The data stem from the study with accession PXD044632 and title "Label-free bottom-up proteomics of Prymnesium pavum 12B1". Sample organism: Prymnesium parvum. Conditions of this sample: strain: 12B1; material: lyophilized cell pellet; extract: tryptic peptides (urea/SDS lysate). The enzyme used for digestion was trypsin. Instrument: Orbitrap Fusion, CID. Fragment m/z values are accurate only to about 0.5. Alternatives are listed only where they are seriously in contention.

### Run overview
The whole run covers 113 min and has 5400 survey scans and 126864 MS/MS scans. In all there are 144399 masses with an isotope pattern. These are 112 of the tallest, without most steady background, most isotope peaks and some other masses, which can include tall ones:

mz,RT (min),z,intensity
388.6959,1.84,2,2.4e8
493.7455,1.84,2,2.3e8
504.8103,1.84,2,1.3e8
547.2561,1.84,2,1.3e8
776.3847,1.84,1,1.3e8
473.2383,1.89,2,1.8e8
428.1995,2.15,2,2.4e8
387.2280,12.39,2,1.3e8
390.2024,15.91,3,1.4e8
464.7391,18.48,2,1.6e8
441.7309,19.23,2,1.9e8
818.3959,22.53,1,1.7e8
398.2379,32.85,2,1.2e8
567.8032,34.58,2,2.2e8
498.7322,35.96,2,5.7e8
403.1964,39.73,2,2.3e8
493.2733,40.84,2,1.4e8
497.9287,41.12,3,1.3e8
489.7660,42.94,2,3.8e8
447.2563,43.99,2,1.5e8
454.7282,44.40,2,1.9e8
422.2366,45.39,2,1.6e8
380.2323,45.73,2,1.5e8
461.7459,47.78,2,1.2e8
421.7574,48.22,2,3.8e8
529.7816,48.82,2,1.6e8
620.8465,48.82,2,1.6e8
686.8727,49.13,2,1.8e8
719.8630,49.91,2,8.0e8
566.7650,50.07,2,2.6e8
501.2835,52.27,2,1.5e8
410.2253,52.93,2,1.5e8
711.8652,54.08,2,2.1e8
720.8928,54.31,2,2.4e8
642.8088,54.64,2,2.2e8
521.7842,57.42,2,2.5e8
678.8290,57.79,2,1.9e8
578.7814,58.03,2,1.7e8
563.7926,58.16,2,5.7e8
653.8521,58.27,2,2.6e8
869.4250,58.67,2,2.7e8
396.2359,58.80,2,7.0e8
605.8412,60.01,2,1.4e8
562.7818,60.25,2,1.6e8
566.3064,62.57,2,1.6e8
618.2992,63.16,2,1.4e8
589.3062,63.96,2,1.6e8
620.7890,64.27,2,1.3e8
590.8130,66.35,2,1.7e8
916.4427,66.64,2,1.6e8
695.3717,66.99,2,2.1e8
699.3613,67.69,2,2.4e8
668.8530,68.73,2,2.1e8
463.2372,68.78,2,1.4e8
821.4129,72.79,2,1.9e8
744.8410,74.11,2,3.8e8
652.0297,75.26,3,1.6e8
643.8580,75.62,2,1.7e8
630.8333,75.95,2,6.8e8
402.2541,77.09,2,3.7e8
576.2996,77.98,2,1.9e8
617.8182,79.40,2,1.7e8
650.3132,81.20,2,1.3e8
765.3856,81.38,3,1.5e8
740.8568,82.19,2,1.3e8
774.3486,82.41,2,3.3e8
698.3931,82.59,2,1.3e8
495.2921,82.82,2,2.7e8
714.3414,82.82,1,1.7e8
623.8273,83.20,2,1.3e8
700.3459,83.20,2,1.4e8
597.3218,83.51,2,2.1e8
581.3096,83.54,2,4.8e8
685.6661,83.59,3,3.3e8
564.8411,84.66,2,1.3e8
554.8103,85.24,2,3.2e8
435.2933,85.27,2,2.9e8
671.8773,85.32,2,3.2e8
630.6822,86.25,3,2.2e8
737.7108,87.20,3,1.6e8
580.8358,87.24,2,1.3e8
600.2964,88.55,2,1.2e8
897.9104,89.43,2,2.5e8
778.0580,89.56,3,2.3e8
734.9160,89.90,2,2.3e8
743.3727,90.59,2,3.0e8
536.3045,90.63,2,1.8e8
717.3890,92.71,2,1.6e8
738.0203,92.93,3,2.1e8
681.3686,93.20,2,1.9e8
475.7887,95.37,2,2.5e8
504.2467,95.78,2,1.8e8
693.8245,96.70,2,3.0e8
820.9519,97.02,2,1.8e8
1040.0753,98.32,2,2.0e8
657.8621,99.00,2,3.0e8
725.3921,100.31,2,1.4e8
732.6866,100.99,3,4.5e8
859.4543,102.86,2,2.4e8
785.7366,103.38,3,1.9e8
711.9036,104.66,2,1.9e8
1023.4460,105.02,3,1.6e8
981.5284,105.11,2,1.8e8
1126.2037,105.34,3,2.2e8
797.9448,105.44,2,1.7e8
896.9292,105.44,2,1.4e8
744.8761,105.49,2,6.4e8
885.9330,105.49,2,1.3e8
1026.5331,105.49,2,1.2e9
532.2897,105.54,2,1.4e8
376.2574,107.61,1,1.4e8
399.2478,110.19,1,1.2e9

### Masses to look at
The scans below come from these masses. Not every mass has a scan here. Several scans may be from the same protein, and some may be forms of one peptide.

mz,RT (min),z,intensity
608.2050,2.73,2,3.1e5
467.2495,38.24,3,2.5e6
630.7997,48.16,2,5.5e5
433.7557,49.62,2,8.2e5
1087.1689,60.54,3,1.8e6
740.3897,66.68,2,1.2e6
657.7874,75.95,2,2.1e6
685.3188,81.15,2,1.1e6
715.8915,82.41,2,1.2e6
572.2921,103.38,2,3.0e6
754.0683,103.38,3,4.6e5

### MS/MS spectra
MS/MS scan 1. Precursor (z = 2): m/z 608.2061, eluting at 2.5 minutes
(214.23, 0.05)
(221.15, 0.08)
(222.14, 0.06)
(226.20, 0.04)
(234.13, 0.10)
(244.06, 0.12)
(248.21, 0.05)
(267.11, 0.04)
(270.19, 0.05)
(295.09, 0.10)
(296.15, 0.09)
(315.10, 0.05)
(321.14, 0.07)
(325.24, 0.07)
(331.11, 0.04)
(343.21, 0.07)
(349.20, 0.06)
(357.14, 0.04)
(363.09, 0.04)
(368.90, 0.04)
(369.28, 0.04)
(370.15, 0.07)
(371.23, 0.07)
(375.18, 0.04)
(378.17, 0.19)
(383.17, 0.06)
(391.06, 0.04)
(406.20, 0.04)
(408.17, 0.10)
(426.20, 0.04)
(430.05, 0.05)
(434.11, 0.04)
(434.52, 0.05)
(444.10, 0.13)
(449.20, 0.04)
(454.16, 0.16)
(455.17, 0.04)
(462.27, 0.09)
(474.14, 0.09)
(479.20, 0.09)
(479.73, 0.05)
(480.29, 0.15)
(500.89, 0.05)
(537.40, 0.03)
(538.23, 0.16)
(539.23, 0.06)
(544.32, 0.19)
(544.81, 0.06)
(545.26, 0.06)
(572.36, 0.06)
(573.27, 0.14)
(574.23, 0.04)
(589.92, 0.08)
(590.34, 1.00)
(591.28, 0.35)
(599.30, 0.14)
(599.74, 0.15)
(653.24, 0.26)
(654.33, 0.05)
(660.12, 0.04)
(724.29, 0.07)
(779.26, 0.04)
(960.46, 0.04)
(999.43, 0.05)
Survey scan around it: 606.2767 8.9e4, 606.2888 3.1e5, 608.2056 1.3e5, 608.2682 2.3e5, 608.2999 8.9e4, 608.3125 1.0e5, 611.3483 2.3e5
Candidates:
1. ESDC[+57.0215]ADC[+57.0215]C[+57.0215]AK (prob. 80%)
From: Glycylpeptide N-tetradecanoyltransferase (AB1Y20_011640, A0AB34IHR2), if the peptide is right
Annotated peaks:
378.17 → y3
538.23 → y4
653.24 → y5
724.29 → y6
999.43 → y8
474.14 → b4-H2O
660.12 → b6-H2O
599.30 → precursor-H2O(2+)
539.23 → y4 13C
654.33 → y5 13C

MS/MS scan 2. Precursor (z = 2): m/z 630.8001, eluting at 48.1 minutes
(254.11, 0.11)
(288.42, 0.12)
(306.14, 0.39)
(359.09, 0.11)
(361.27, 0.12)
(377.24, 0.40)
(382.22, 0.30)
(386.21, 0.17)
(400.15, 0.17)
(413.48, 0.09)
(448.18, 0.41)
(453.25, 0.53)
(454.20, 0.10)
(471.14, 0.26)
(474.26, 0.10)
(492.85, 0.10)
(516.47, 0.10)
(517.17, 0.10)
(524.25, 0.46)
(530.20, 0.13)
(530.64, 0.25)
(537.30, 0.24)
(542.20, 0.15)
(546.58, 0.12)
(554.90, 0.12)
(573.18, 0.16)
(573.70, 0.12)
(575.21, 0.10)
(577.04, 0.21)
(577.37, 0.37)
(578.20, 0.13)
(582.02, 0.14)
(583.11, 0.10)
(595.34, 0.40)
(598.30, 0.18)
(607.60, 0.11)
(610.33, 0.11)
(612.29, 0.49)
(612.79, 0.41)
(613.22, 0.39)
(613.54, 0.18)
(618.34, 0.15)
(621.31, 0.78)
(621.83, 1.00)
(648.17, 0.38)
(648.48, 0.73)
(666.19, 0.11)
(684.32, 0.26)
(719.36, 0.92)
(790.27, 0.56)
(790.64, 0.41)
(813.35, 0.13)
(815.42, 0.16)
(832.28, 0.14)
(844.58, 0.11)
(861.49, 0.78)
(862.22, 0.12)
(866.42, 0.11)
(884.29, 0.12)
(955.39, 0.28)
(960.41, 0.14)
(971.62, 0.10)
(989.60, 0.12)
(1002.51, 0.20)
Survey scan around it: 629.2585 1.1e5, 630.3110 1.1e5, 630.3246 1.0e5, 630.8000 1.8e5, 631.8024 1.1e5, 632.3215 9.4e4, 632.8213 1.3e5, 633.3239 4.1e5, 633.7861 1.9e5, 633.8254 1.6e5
Candidates:
1. EAAQAAAAEAAMR (prob. 99%)
From: Uncharacterized protein (AB1Y20_012491, A0AB34IKF9)
Annotated peaks:
306.14 → y2
377.24 → y3
448.18 → y4
577.37 → y5
648.48 → y6
719.36 → y7
790.27 → y8
861.49 → y9
989.60 → y10
400.15 → b4
471.14 → b5
542.20 → b6
684.32 → b8
813.35 → b9
884.29 → b10
955.39 → b11
359.09 → y3-H2O
254.11 → b3-H2O
382.22 → b4-H2O
453.25 → b5-H2O
524.25 → b6-H2O
866.42 → b10-H2O
621.83 → precursor-H2O(2+)
578.20 → y5 13C

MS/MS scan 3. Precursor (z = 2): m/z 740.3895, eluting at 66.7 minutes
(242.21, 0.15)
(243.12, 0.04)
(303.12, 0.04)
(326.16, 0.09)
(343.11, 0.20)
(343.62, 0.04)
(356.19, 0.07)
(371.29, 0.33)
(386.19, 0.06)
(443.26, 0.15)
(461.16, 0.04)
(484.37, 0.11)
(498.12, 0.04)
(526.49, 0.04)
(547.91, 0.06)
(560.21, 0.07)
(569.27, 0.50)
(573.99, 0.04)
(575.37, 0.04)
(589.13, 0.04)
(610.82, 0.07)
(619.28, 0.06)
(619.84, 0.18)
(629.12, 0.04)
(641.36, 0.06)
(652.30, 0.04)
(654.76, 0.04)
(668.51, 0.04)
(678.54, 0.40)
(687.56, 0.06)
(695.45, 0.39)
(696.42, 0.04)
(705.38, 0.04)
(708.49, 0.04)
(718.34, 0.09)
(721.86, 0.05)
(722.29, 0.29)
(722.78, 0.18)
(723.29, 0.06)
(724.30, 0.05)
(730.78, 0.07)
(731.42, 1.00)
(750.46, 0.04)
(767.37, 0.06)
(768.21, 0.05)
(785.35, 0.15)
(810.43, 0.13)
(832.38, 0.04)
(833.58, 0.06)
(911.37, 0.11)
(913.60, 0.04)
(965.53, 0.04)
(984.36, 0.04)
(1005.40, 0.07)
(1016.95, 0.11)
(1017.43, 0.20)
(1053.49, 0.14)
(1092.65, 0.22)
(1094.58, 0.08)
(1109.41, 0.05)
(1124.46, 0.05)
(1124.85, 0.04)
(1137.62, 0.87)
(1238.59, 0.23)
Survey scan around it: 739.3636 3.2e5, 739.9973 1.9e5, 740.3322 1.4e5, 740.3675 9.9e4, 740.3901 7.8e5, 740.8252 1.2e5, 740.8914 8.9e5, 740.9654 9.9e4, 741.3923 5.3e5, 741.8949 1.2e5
Candidates:
1. QLTPETDPNLPVR (prob. 99%)
From: PNPLA domain-containing protein (AB1Y20_008729, A0AB34ITV5)
Annotated peaks:
371.29 → y3
484.37 → y4
695.45 → y6
810.43 → y7
911.37 → y8
1137.62 → y10
1238.59 → y11
619.84 → y11(2+)
242.21 → b2
343.11 → b3
569.27 → b5
785.35 → b7
1109.41 → b10
326.16 → b3-NH3
652.30 → b6-H2O
767.37 → b7-H2O
1092.65 → b10-NH3
731.42 → precursor-H2O(2+)
696.42 → y6 13C

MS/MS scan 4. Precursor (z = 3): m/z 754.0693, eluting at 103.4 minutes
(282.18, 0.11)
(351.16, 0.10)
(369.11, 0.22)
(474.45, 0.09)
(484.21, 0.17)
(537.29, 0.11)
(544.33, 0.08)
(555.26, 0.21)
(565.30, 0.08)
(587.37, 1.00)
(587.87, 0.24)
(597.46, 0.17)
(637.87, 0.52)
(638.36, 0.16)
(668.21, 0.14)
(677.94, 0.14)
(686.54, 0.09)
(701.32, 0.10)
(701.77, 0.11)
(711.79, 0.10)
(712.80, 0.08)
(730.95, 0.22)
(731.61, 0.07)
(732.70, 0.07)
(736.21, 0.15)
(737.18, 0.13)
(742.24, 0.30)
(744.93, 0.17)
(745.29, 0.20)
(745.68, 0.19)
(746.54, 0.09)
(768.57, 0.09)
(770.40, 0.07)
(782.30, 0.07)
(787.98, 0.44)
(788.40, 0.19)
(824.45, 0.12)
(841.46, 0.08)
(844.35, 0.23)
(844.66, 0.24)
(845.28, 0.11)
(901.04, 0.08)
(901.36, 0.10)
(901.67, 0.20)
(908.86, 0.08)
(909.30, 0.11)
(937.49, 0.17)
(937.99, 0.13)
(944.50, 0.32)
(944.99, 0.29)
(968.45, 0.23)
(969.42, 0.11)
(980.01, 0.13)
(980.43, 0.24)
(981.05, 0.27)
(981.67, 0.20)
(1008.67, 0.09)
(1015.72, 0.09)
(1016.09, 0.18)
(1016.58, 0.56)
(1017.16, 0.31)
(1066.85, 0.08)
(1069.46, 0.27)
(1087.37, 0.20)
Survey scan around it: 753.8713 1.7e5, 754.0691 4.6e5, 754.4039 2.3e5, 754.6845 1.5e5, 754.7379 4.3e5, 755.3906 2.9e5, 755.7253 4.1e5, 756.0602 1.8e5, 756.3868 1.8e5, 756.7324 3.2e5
Candidates:
1. EVASGELNWTPQHTLLPVLR (prob. 99%)
From: Uncharacterized protein (AB1Y20_012491, A0AB34IKF9)
Annotated peaks:
484.21 → y4
597.46 → y5
587.37 → y10(2+)
637.87 → y11(2+)
730.95 → y12(2+)
787.98 → y13(2+)
844.66 → y14(2+)
909.30 → y15(2+)
981.05 → y17(2+)
1016.58 → y18(2+)
1087.37 → b10
544.33 → b10(2+)
282.18 → b3-H2O
555.26 → b6-H2O
782.30 → b8-H2O
968.45 → b9-H2O
937.49 → b17(2+) or y16(2+)
969.42 → b9-H2O 13C

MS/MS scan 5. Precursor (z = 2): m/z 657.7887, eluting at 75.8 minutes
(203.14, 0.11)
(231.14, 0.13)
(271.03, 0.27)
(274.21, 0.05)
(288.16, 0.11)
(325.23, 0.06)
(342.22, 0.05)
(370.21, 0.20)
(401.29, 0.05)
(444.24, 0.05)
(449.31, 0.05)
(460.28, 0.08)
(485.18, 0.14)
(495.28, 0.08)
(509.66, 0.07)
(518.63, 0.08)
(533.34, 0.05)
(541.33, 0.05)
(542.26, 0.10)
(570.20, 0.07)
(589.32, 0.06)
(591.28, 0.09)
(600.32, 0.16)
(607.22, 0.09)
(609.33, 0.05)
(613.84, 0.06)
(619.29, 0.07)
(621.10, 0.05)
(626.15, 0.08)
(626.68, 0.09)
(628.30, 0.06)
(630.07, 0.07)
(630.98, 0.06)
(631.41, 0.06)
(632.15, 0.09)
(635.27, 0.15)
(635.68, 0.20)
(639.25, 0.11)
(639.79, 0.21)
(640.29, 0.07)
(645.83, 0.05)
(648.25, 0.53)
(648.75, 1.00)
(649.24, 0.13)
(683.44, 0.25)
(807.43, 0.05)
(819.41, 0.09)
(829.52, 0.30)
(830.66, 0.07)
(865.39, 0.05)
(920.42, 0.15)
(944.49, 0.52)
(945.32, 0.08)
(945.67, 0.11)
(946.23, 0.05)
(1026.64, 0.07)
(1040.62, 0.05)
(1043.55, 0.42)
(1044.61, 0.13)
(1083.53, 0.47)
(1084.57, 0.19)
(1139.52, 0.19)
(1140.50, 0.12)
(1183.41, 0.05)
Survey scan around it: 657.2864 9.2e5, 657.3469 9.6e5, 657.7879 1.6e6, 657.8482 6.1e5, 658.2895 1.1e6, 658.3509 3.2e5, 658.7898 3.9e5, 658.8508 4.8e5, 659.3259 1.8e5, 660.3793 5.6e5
Candidates:
1. MVYTDDEWVR with an M+1 precursor (prob. 90%)
From: Thioredoxin domain-containing protein (AB1Y20_008900, A0AB34K0L2)
Annotated peaks:
274.21 → y2
460.28 → y3
589.32 → y4
819.41 → y6
920.42 → y7
1083.53 → y8
542.26 → y8(2+)
231.14 → b2
495.28 → b4
1040.62 → b8
1139.52 → b9
203.14 → a2
648.75 → precursor-H2O(2+)
1084.57 → y8 13C
1140.50 → b9 13C

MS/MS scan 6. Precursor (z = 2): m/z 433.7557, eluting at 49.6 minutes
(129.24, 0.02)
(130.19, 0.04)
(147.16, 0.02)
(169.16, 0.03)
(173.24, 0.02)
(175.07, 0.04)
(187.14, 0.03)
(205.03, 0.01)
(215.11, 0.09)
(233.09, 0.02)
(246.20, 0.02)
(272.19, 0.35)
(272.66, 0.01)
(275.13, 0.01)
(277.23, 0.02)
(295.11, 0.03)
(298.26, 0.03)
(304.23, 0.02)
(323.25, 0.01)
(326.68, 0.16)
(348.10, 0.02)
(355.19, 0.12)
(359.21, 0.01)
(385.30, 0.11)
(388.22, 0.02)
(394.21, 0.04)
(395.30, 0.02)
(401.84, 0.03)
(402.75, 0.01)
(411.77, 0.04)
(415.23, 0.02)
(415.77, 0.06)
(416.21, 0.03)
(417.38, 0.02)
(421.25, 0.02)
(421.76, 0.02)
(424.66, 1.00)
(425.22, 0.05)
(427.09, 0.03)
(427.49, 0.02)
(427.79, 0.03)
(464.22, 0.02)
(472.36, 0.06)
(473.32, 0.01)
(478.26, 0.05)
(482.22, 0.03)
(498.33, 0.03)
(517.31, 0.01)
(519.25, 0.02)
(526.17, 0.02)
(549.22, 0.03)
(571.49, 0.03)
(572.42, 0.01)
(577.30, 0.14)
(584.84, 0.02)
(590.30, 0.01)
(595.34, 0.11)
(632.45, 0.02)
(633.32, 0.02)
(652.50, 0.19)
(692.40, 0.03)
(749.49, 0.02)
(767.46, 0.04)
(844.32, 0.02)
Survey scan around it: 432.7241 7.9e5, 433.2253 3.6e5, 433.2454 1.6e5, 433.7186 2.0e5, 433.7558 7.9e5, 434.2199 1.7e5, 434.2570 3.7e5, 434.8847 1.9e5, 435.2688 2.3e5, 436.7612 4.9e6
Candidates:
1. VDGPIIPR (prob. 95%)
From: Thioredoxin domain-containing protein (AB1Y20_008900, A0AB34K0L2)
Annotated peaks:
175.07 → y1
272.19 → y2
385.30 → y3
498.33 → y4
298.26 → y5(2+)
652.50 → y6
326.68 → y6(2+)
767.46 → y7
215.11 → b2
482.22 → b5
692.40 → b7
464.22 → b5-H2O
577.30 → b6-H2O
187.14 → a2
595.34 → b6 or y5
424.66 → precursor-H2O(2+)

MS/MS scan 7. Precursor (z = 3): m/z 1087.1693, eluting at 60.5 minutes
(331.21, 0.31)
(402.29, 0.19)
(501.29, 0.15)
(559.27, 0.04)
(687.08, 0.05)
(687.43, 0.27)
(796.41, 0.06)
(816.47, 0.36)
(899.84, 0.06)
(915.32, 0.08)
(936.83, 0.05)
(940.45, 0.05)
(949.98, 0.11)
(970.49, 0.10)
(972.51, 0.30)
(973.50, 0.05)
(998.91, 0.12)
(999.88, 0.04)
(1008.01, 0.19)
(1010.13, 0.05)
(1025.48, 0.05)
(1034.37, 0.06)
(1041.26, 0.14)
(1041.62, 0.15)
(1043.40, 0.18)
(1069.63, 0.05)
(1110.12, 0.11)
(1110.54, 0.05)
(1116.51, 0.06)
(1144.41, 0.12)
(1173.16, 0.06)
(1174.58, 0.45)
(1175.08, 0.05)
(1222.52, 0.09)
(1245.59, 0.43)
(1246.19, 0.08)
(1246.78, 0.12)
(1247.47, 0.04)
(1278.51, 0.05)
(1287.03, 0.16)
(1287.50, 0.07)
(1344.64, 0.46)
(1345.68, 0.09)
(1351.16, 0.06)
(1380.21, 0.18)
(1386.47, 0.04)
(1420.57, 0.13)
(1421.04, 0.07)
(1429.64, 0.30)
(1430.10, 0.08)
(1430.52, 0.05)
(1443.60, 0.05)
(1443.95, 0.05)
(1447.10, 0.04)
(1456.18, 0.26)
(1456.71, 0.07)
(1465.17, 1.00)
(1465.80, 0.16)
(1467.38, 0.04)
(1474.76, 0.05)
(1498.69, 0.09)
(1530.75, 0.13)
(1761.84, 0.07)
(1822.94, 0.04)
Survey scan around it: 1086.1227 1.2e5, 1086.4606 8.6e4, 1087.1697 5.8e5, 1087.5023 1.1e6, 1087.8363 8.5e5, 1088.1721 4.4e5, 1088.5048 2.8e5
Candidates:
1. SGTPTDKPDAAPDSSAGSSSVVASDGVEGEVAPSK (prob. 99%)
From: Glycylpeptide N-tetradecanoyltransferase (AB1Y20_011640, A0AB34IHR2)
Annotated peaks:
331.21 → y3
402.29 → y4
501.29 → y5
816.47 → y8
915.32 → y9
972.51 → y10
1174.58 → y12
1245.59 → y13
1344.64 → y14
1443.60 → y15
1530.75 → y16
1761.84 → y19
1110.12 → y24(2+)
1351.16 → y29(2+)
559.27 → b6
970.49 → b10
1041.62 → b11
1498.69 → b16
1008.01 → b22(2+)
1043.40 → b23(2+)
1144.41 → b25(2+)
1173.16 → b26(2+)
1222.52 → b27(2+)
1380.21 → b30(2+)
1429.64 → b31(2+)
1465.17 → b32(2+)
1069.63 → y11-H2O
899.84 → b20-H2O(2+)
998.91 → b22-H2O(2+)
1420.57 → b31-H2O(2+)
1456.18 → b32-H2O(2+)
687.43 → y7 or b7
1287.03 → y28(2+) or b28(2+)
973.50 → y10 13C
1345.68 → y14 13C

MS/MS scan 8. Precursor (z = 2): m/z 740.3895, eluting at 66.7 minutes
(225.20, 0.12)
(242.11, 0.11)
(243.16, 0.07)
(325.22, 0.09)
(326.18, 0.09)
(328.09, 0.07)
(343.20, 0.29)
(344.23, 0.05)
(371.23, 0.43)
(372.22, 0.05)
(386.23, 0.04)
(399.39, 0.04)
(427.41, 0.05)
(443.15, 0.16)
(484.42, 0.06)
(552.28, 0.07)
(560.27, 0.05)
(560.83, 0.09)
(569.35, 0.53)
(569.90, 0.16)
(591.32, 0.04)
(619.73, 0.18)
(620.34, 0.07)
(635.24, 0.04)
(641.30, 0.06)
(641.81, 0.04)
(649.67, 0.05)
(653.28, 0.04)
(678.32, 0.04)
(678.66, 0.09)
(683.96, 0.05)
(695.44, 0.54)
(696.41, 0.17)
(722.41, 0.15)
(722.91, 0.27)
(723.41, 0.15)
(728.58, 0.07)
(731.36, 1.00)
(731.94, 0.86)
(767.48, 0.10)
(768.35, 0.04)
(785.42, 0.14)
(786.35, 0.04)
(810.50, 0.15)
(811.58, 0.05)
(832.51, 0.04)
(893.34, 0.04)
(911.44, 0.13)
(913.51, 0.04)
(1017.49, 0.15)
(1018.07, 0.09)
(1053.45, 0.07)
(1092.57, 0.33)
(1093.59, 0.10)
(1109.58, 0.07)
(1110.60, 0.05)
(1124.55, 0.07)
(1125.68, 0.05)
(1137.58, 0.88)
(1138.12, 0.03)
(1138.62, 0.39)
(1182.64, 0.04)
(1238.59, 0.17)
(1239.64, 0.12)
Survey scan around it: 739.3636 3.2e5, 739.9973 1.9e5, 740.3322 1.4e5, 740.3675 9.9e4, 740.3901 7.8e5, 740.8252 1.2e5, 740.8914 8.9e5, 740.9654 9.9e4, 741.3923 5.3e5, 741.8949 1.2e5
Same precursor as scan 3 and at about the same time. Recurring here: scan 3's y3, y4, y6, y7, y8, y10, y11 and y11(2+).
Candidates:
1. QLTPETDPNLPVR (prob. 99%)
From: PNPLA domain-containing protein (AB1Y20_008729, A0AB34ITV5)
Annotated peaks:
371.23 → y3
484.42 → y4
695.44 → y6
810.50 → y7
911.44 → y8
1137.58 → y10
1238.59 → y11
619.73 → y11(2+)
242.11 → b2
343.20 → b3
785.42 → b7
1109.58 → b10
678.32 → y6-NH3
225.20 → b2-NH3
325.22 → b3-H2O
552.28 → b5-NH3
653.28 → b6-NH3
767.48 → b7-H2O
1092.57 → b10-NH3
569.35 → b5 or y10(2+)
731.36 → precursor-H2O(2+)
372.22 → y3 13C
696.41 → y6 13C
786.35 → b7 13C
811.58 → y7 13C
1093.59 → b10-NH3 13C
1110.60 → b10 13C
1239.64 → y11 13C

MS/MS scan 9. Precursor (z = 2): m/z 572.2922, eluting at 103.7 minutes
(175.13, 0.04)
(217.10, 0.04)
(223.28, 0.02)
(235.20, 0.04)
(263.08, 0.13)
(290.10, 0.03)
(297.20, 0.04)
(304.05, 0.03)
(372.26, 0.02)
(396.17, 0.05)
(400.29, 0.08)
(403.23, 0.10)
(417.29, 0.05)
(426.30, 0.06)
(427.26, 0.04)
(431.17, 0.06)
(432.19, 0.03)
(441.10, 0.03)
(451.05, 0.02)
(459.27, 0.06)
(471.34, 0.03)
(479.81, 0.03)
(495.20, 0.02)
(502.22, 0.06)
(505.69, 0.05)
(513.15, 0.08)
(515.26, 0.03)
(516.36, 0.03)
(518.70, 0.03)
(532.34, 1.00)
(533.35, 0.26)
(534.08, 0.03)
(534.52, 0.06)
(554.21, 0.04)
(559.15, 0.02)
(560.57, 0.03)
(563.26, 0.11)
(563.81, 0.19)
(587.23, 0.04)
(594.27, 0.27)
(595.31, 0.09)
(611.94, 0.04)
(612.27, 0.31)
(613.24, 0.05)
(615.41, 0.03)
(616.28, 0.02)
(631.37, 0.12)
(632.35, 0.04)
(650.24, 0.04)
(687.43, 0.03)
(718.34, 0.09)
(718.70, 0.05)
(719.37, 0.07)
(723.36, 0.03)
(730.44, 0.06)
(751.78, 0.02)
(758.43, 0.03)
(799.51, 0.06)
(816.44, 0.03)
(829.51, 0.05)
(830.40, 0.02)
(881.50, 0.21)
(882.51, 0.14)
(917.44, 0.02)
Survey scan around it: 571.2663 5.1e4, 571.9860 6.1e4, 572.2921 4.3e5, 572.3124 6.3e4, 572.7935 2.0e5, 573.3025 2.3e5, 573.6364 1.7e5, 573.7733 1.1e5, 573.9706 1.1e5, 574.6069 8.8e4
Candidates:
1. FDYSVPFLR (prob. 99%)
From: Glycylpeptide N-tetradecanoyltransferase (AB1Y20_011640, A0AB34IHR2)
Annotated peaks:
175.13 → y1
532.34 → y4
631.37 → y5
718.34 → y6
881.50 → y7
263.08 → b2
426.30 → b3
513.15 → b4
612.27 → b5
417.29 → y3-H2O
515.26 → y4-NH3
495.20 → b4-H2O
594.27 → b5-H2O
563.26 → precursor-H2O(2+)
533.35 → y4 13C
595.31 → b5-H2O 13C
613.24 → b5 13C
632.35 → y5 13C
882.51 → y7 13C

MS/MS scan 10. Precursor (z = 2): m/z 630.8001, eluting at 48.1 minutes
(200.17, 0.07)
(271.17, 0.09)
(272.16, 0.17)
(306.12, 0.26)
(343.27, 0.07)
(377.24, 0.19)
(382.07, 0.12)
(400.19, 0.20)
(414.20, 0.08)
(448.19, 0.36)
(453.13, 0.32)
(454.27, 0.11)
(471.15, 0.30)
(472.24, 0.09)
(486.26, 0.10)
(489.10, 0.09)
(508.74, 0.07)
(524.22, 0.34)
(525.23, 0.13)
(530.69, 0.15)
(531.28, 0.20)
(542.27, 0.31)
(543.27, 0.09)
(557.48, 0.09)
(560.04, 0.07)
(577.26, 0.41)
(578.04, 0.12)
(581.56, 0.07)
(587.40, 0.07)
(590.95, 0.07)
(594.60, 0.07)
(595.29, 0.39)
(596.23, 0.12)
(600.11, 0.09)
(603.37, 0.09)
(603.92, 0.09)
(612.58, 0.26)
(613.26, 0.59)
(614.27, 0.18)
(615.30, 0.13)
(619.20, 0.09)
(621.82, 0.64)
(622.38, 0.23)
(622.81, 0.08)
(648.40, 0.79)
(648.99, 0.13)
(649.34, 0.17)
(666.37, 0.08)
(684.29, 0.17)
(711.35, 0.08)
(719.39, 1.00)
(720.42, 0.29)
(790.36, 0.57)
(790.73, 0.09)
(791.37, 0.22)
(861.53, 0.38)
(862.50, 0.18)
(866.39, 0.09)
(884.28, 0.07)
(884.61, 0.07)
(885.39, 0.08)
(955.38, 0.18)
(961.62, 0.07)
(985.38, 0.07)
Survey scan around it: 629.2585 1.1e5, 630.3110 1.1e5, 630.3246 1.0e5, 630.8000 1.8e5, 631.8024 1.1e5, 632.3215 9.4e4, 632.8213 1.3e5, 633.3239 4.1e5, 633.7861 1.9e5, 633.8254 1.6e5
The same precursor as scan 2 and at about the same time. Shared peaks include scan 2's y2, y3, y4, y5, y6, y7, y8 and y9.
Candidates:
1. EAAQAAAAEAAMR (prob. 99%)
From: Uncharacterized protein (AB1Y20_012491, A0AB34IKF9)
Annotated peaks:
306.12 → y2
377.24 → y3
448.19 → y4
577.26 → y5
648.40 → y6
719.39 → y7
790.36 → y8
861.53 → y9
530.69 → y11(2+)
272.16 → b3
400.19 → b4
471.15 → b5
542.27 → b6
613.26 → b7
684.29 → b8
884.28 → b10
955.38 → b11
382.07 → b4-H2O
453.13 → b5-H2O
524.22 → b6-H2O
595.29 → b7-H2O
666.37 → b8-H2O
866.39 → b10-H2O
621.82 → precursor-H2O(2+)
472.24 → b5 13C
543.27 → b6 13C
614.27 → b7 13C
720.42 → y7 13C
862.50 → y9 13C

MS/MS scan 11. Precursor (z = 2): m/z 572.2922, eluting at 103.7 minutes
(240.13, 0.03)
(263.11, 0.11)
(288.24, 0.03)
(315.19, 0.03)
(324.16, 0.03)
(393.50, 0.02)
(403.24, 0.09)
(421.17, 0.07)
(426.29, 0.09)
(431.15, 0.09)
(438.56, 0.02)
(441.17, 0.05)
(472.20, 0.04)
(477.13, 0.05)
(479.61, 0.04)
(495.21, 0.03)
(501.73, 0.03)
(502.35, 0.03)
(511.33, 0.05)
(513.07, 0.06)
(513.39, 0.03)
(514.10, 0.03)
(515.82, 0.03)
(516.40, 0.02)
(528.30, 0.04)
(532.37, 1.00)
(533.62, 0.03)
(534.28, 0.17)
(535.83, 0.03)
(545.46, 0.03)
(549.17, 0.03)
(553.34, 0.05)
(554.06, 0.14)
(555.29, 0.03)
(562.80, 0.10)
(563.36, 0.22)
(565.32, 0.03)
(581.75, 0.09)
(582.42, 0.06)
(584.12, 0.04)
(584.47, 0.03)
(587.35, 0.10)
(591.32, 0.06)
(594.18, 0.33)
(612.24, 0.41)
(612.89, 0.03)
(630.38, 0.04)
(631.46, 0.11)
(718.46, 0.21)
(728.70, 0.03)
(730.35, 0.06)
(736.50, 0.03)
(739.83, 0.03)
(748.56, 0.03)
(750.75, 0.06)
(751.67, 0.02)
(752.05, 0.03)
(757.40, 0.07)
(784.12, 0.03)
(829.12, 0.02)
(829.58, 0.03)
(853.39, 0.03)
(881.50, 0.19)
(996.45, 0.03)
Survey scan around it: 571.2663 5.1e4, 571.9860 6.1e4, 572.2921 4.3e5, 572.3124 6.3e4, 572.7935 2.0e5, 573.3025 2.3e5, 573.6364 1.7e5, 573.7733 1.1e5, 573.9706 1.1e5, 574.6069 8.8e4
The same precursor as scan 9 and at about the same time. Shared peaks include scan 9's b2, b3, b5, y4, y5, y6 and y7.
Candidates:
1. FDYSVPFLR (prob. 99%)
From: Glycylpeptide N-tetradecanoyltransferase (AB1Y20_011640, A0AB34IHR2)
Annotated peaks:
288.24 → y2
532.37 → y4
631.46 → y5
718.46 → y6
881.50 → y7
996.45 → y8
263.11 → b2
426.29 → b3
612.24 → b5
495.21 → b4-H2O
594.18 → b5-H2O
563.36 → precursor-H2O(2+)

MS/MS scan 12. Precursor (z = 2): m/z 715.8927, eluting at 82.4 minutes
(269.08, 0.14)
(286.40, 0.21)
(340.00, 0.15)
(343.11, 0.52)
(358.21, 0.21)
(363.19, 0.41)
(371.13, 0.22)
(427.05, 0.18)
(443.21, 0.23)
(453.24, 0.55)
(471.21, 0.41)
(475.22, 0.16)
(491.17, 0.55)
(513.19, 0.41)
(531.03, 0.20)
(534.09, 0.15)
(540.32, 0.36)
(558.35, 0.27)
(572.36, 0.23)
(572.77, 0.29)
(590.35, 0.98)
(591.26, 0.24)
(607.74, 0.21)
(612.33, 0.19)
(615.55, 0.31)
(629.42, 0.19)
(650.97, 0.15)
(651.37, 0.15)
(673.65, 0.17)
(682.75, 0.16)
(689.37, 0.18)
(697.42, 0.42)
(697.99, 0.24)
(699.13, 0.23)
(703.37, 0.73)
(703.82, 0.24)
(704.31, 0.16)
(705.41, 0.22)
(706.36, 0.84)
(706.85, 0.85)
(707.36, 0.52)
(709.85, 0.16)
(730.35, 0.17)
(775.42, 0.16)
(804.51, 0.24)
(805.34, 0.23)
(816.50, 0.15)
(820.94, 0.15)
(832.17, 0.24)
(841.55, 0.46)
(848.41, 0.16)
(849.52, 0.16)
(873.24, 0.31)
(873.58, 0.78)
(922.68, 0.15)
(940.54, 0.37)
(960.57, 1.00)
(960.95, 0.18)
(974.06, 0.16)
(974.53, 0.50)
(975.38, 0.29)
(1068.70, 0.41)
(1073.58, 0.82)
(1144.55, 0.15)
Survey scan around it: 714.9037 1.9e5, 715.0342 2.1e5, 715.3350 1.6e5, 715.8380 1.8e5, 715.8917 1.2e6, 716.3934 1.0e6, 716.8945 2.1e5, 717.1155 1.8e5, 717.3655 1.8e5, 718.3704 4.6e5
Candidates:
1. AGASALSGLIVQSEK (prob. 99%)
From: Uncharacterized protein (AB1Y20_012491, A0AB34IKF9)
Annotated peaks:
363.19 → y3
491.17 → y4
590.35 → y5
703.37 → y6
816.50 → y7
873.58 → y8
960.57 → y9
1073.58 → y10
1144.55 → y11
358.21 → b5
471.21 → b6
558.35 → b7
841.55 → b10
940.54 → b11
1068.70 → b12
572.36 → y5-H2O
269.08 → b4-H2O
453.24 → b6-H2O
540.32 → b7-H2O
922.68 → b11-H2O
443.21 → a6
706.85 → precursor-H2O(2+)
591.26 → y5 13C

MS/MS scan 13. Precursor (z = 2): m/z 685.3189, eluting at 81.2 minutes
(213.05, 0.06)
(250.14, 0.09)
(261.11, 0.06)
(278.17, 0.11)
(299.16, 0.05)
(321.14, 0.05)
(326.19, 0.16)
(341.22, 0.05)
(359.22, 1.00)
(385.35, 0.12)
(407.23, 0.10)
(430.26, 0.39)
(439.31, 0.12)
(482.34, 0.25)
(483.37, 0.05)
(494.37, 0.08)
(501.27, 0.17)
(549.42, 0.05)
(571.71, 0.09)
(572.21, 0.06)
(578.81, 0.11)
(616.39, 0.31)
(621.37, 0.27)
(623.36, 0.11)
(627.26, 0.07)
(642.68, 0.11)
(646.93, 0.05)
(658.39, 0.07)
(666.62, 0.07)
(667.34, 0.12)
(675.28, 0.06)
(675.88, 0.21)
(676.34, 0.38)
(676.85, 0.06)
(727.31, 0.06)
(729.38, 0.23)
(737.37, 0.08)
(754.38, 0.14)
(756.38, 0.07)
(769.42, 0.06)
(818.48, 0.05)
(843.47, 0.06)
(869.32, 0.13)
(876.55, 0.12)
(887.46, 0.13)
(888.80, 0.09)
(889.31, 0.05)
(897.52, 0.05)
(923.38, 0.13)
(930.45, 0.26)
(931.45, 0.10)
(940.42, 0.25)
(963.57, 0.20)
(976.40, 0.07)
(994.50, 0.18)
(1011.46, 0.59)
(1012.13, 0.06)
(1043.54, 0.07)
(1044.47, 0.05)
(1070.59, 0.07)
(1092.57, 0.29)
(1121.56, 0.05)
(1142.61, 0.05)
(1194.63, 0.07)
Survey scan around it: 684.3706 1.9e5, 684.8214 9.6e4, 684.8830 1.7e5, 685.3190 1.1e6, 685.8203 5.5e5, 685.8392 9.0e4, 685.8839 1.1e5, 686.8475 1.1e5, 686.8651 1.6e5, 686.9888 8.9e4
Candidates:
1. NYESFLDAAPSR (prob. 99%)
From: PNPLA domain-containing protein (AB1Y20_008729, A0AB34ITV5)
Annotated peaks:
359.22 → y3
430.26 → y4
501.27 → y5
616.39 → y6
729.38 → y7
876.55 → y8
963.57 → y9
482.34 → y9(2+)
1092.57 → y10
278.17 → b2
407.23 → b3
494.37 → b4
754.38 → b6
869.32 → b7
940.42 → b8
1011.46 → b9
341.22 → y3-H2O
261.11 → b2-NH3
623.36 → b5-H2O
737.37 → b6-NH3
923.38 → b8-NH3
994.50 → b9-NH3
250.14 → a2
676.34 → precursor-H2O(2+)

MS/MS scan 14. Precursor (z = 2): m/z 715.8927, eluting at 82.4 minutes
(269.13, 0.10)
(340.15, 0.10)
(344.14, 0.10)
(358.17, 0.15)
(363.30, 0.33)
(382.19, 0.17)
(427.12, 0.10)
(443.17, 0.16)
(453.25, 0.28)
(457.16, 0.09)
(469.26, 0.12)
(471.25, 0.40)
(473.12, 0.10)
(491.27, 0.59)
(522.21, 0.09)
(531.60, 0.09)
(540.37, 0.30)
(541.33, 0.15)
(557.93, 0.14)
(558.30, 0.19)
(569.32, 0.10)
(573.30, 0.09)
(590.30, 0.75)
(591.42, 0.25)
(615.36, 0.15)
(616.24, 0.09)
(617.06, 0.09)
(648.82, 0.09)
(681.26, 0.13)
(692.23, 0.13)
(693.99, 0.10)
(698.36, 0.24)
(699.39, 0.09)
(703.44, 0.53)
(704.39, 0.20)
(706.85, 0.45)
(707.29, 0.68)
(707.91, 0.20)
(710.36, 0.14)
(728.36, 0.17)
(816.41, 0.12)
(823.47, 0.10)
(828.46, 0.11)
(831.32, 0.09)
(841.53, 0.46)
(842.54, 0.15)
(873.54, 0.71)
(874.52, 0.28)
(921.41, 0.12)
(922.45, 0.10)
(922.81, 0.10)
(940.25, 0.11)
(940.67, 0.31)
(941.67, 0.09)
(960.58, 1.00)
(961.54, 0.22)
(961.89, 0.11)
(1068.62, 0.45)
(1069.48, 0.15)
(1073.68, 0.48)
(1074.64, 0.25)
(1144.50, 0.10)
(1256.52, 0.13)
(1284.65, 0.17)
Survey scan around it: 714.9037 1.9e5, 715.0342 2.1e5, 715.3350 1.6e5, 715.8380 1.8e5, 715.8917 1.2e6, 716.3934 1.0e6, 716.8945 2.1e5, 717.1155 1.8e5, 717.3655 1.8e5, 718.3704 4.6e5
The same precursor as scan 12 and at about the same time. The peaks in common include that scan's y3, y4, y5, y6, y7, y8, y9 and y10.
Candidates:
1. AGASALSGLIVQSEK (prob. 99%)
From: Uncharacterized protein (AB1Y20_012491, A0AB34IKF9)
Annotated peaks:
363.30 → y3
491.27 → y4
590.30 → y5
703.44 → y6
816.41 → y7
873.54 → y8
960.58 → y9
1073.68 → y10
358.17 → b5
471.25 → b6
558.30 → b7
615.36 → b8
728.36 → b9
841.53 → b10
940.67 → b11
1068.62 → b12
1284.65 → b14
573.30 → y5-NH3
269.13 → b4-H2O
340.15 → b5-H2O
453.25 → b6-H2O
540.37 → b7-H2O
710.36 → b9-H2O
823.47 → b10-H2O
707.29 → precursor-H2O(2+)
591.42 → y5 13C
704.39 → y6 13C
842.54 → b10 13C
874.52 → y8 13C
941.67 → b11 13C
961.54 → y9 13C
1069.48 → b12 13C
1074.64 → y10 13C

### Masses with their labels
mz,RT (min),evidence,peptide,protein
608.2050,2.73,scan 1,ESDC[+57.0215]ADC[+57.0215]C[+57.0215]AK (uncertain),"Glycylpeptide N-tetradecanoyltransferase (A0AB34IHR2), if the peptide is right"
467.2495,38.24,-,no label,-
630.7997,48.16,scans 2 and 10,EAAQAAAAEAAMR,Uncharacterized protein (A0AB34IKF9)
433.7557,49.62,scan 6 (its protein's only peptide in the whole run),VDGPIIPR,Thioredoxin domain-containing protein (A0AB34K0L2) (rests on one peptide)
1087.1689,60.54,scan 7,SGTPTDKPDAAPDSSAGSSSVVASDGVEGEVAPSK,Glycylpeptide N-tetradecanoyltransferase (A0AB34IHR2)
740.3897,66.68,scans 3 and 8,QLTPETDPNLPVR,PNPLA domain-containing protein (A0AB34ITV5)
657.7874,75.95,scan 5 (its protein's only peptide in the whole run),MVYTDDEWVR with an M+1 precursor,Thioredoxin domain-containing protein (A0AB34K0L2) (rests on one peptide)
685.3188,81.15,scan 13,NYESFLDAAPSR,PNPLA domain-containing protein (A0AB34ITV5)
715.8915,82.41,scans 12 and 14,AGASALSGLIVQSEK,Uncharacterized protein (A0AB34IKF9)
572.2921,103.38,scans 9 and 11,FDYSVPFLR,Glycylpeptide N-tetradecanoyltransferase (A0AB34IHR2)
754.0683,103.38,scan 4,EVASGELNWTPQHTLLPVLR,Uncharacterized protein (A0AB34IKF9)

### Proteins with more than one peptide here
- Scans 2, 4, 10, 12 and 14: 3 peptides of Uncharacterized protein (AB1Y20_012491, A0AB34IKF9). These scans cover residues 91-110, 255-269 and 424-436 of its 606 residues.
- Scans 3, 8 and 13: 2 peptides of PNPLA domain-containing protein (AB1Y20_008729, A0AB34ITV5). These scans cover residues 148-159 and 490-502 of its 767 residues.
- Scans 5 and 6: 2 peptides of Thioredoxin domain-containing protein (AB1Y20_008900, A0AB34K0L2). These scans cover residues 12-21 and 101-108 of its 123 residues.
- Scans 7, 9 and 11: 2 peptides of Glycylpeptide N-tetradecanoyltransferase (AB1Y20_011640, A0AB34IHR2). These scans cover residues 119-127 and 186-220 of its 481 residues. Scan 1 may belong here too.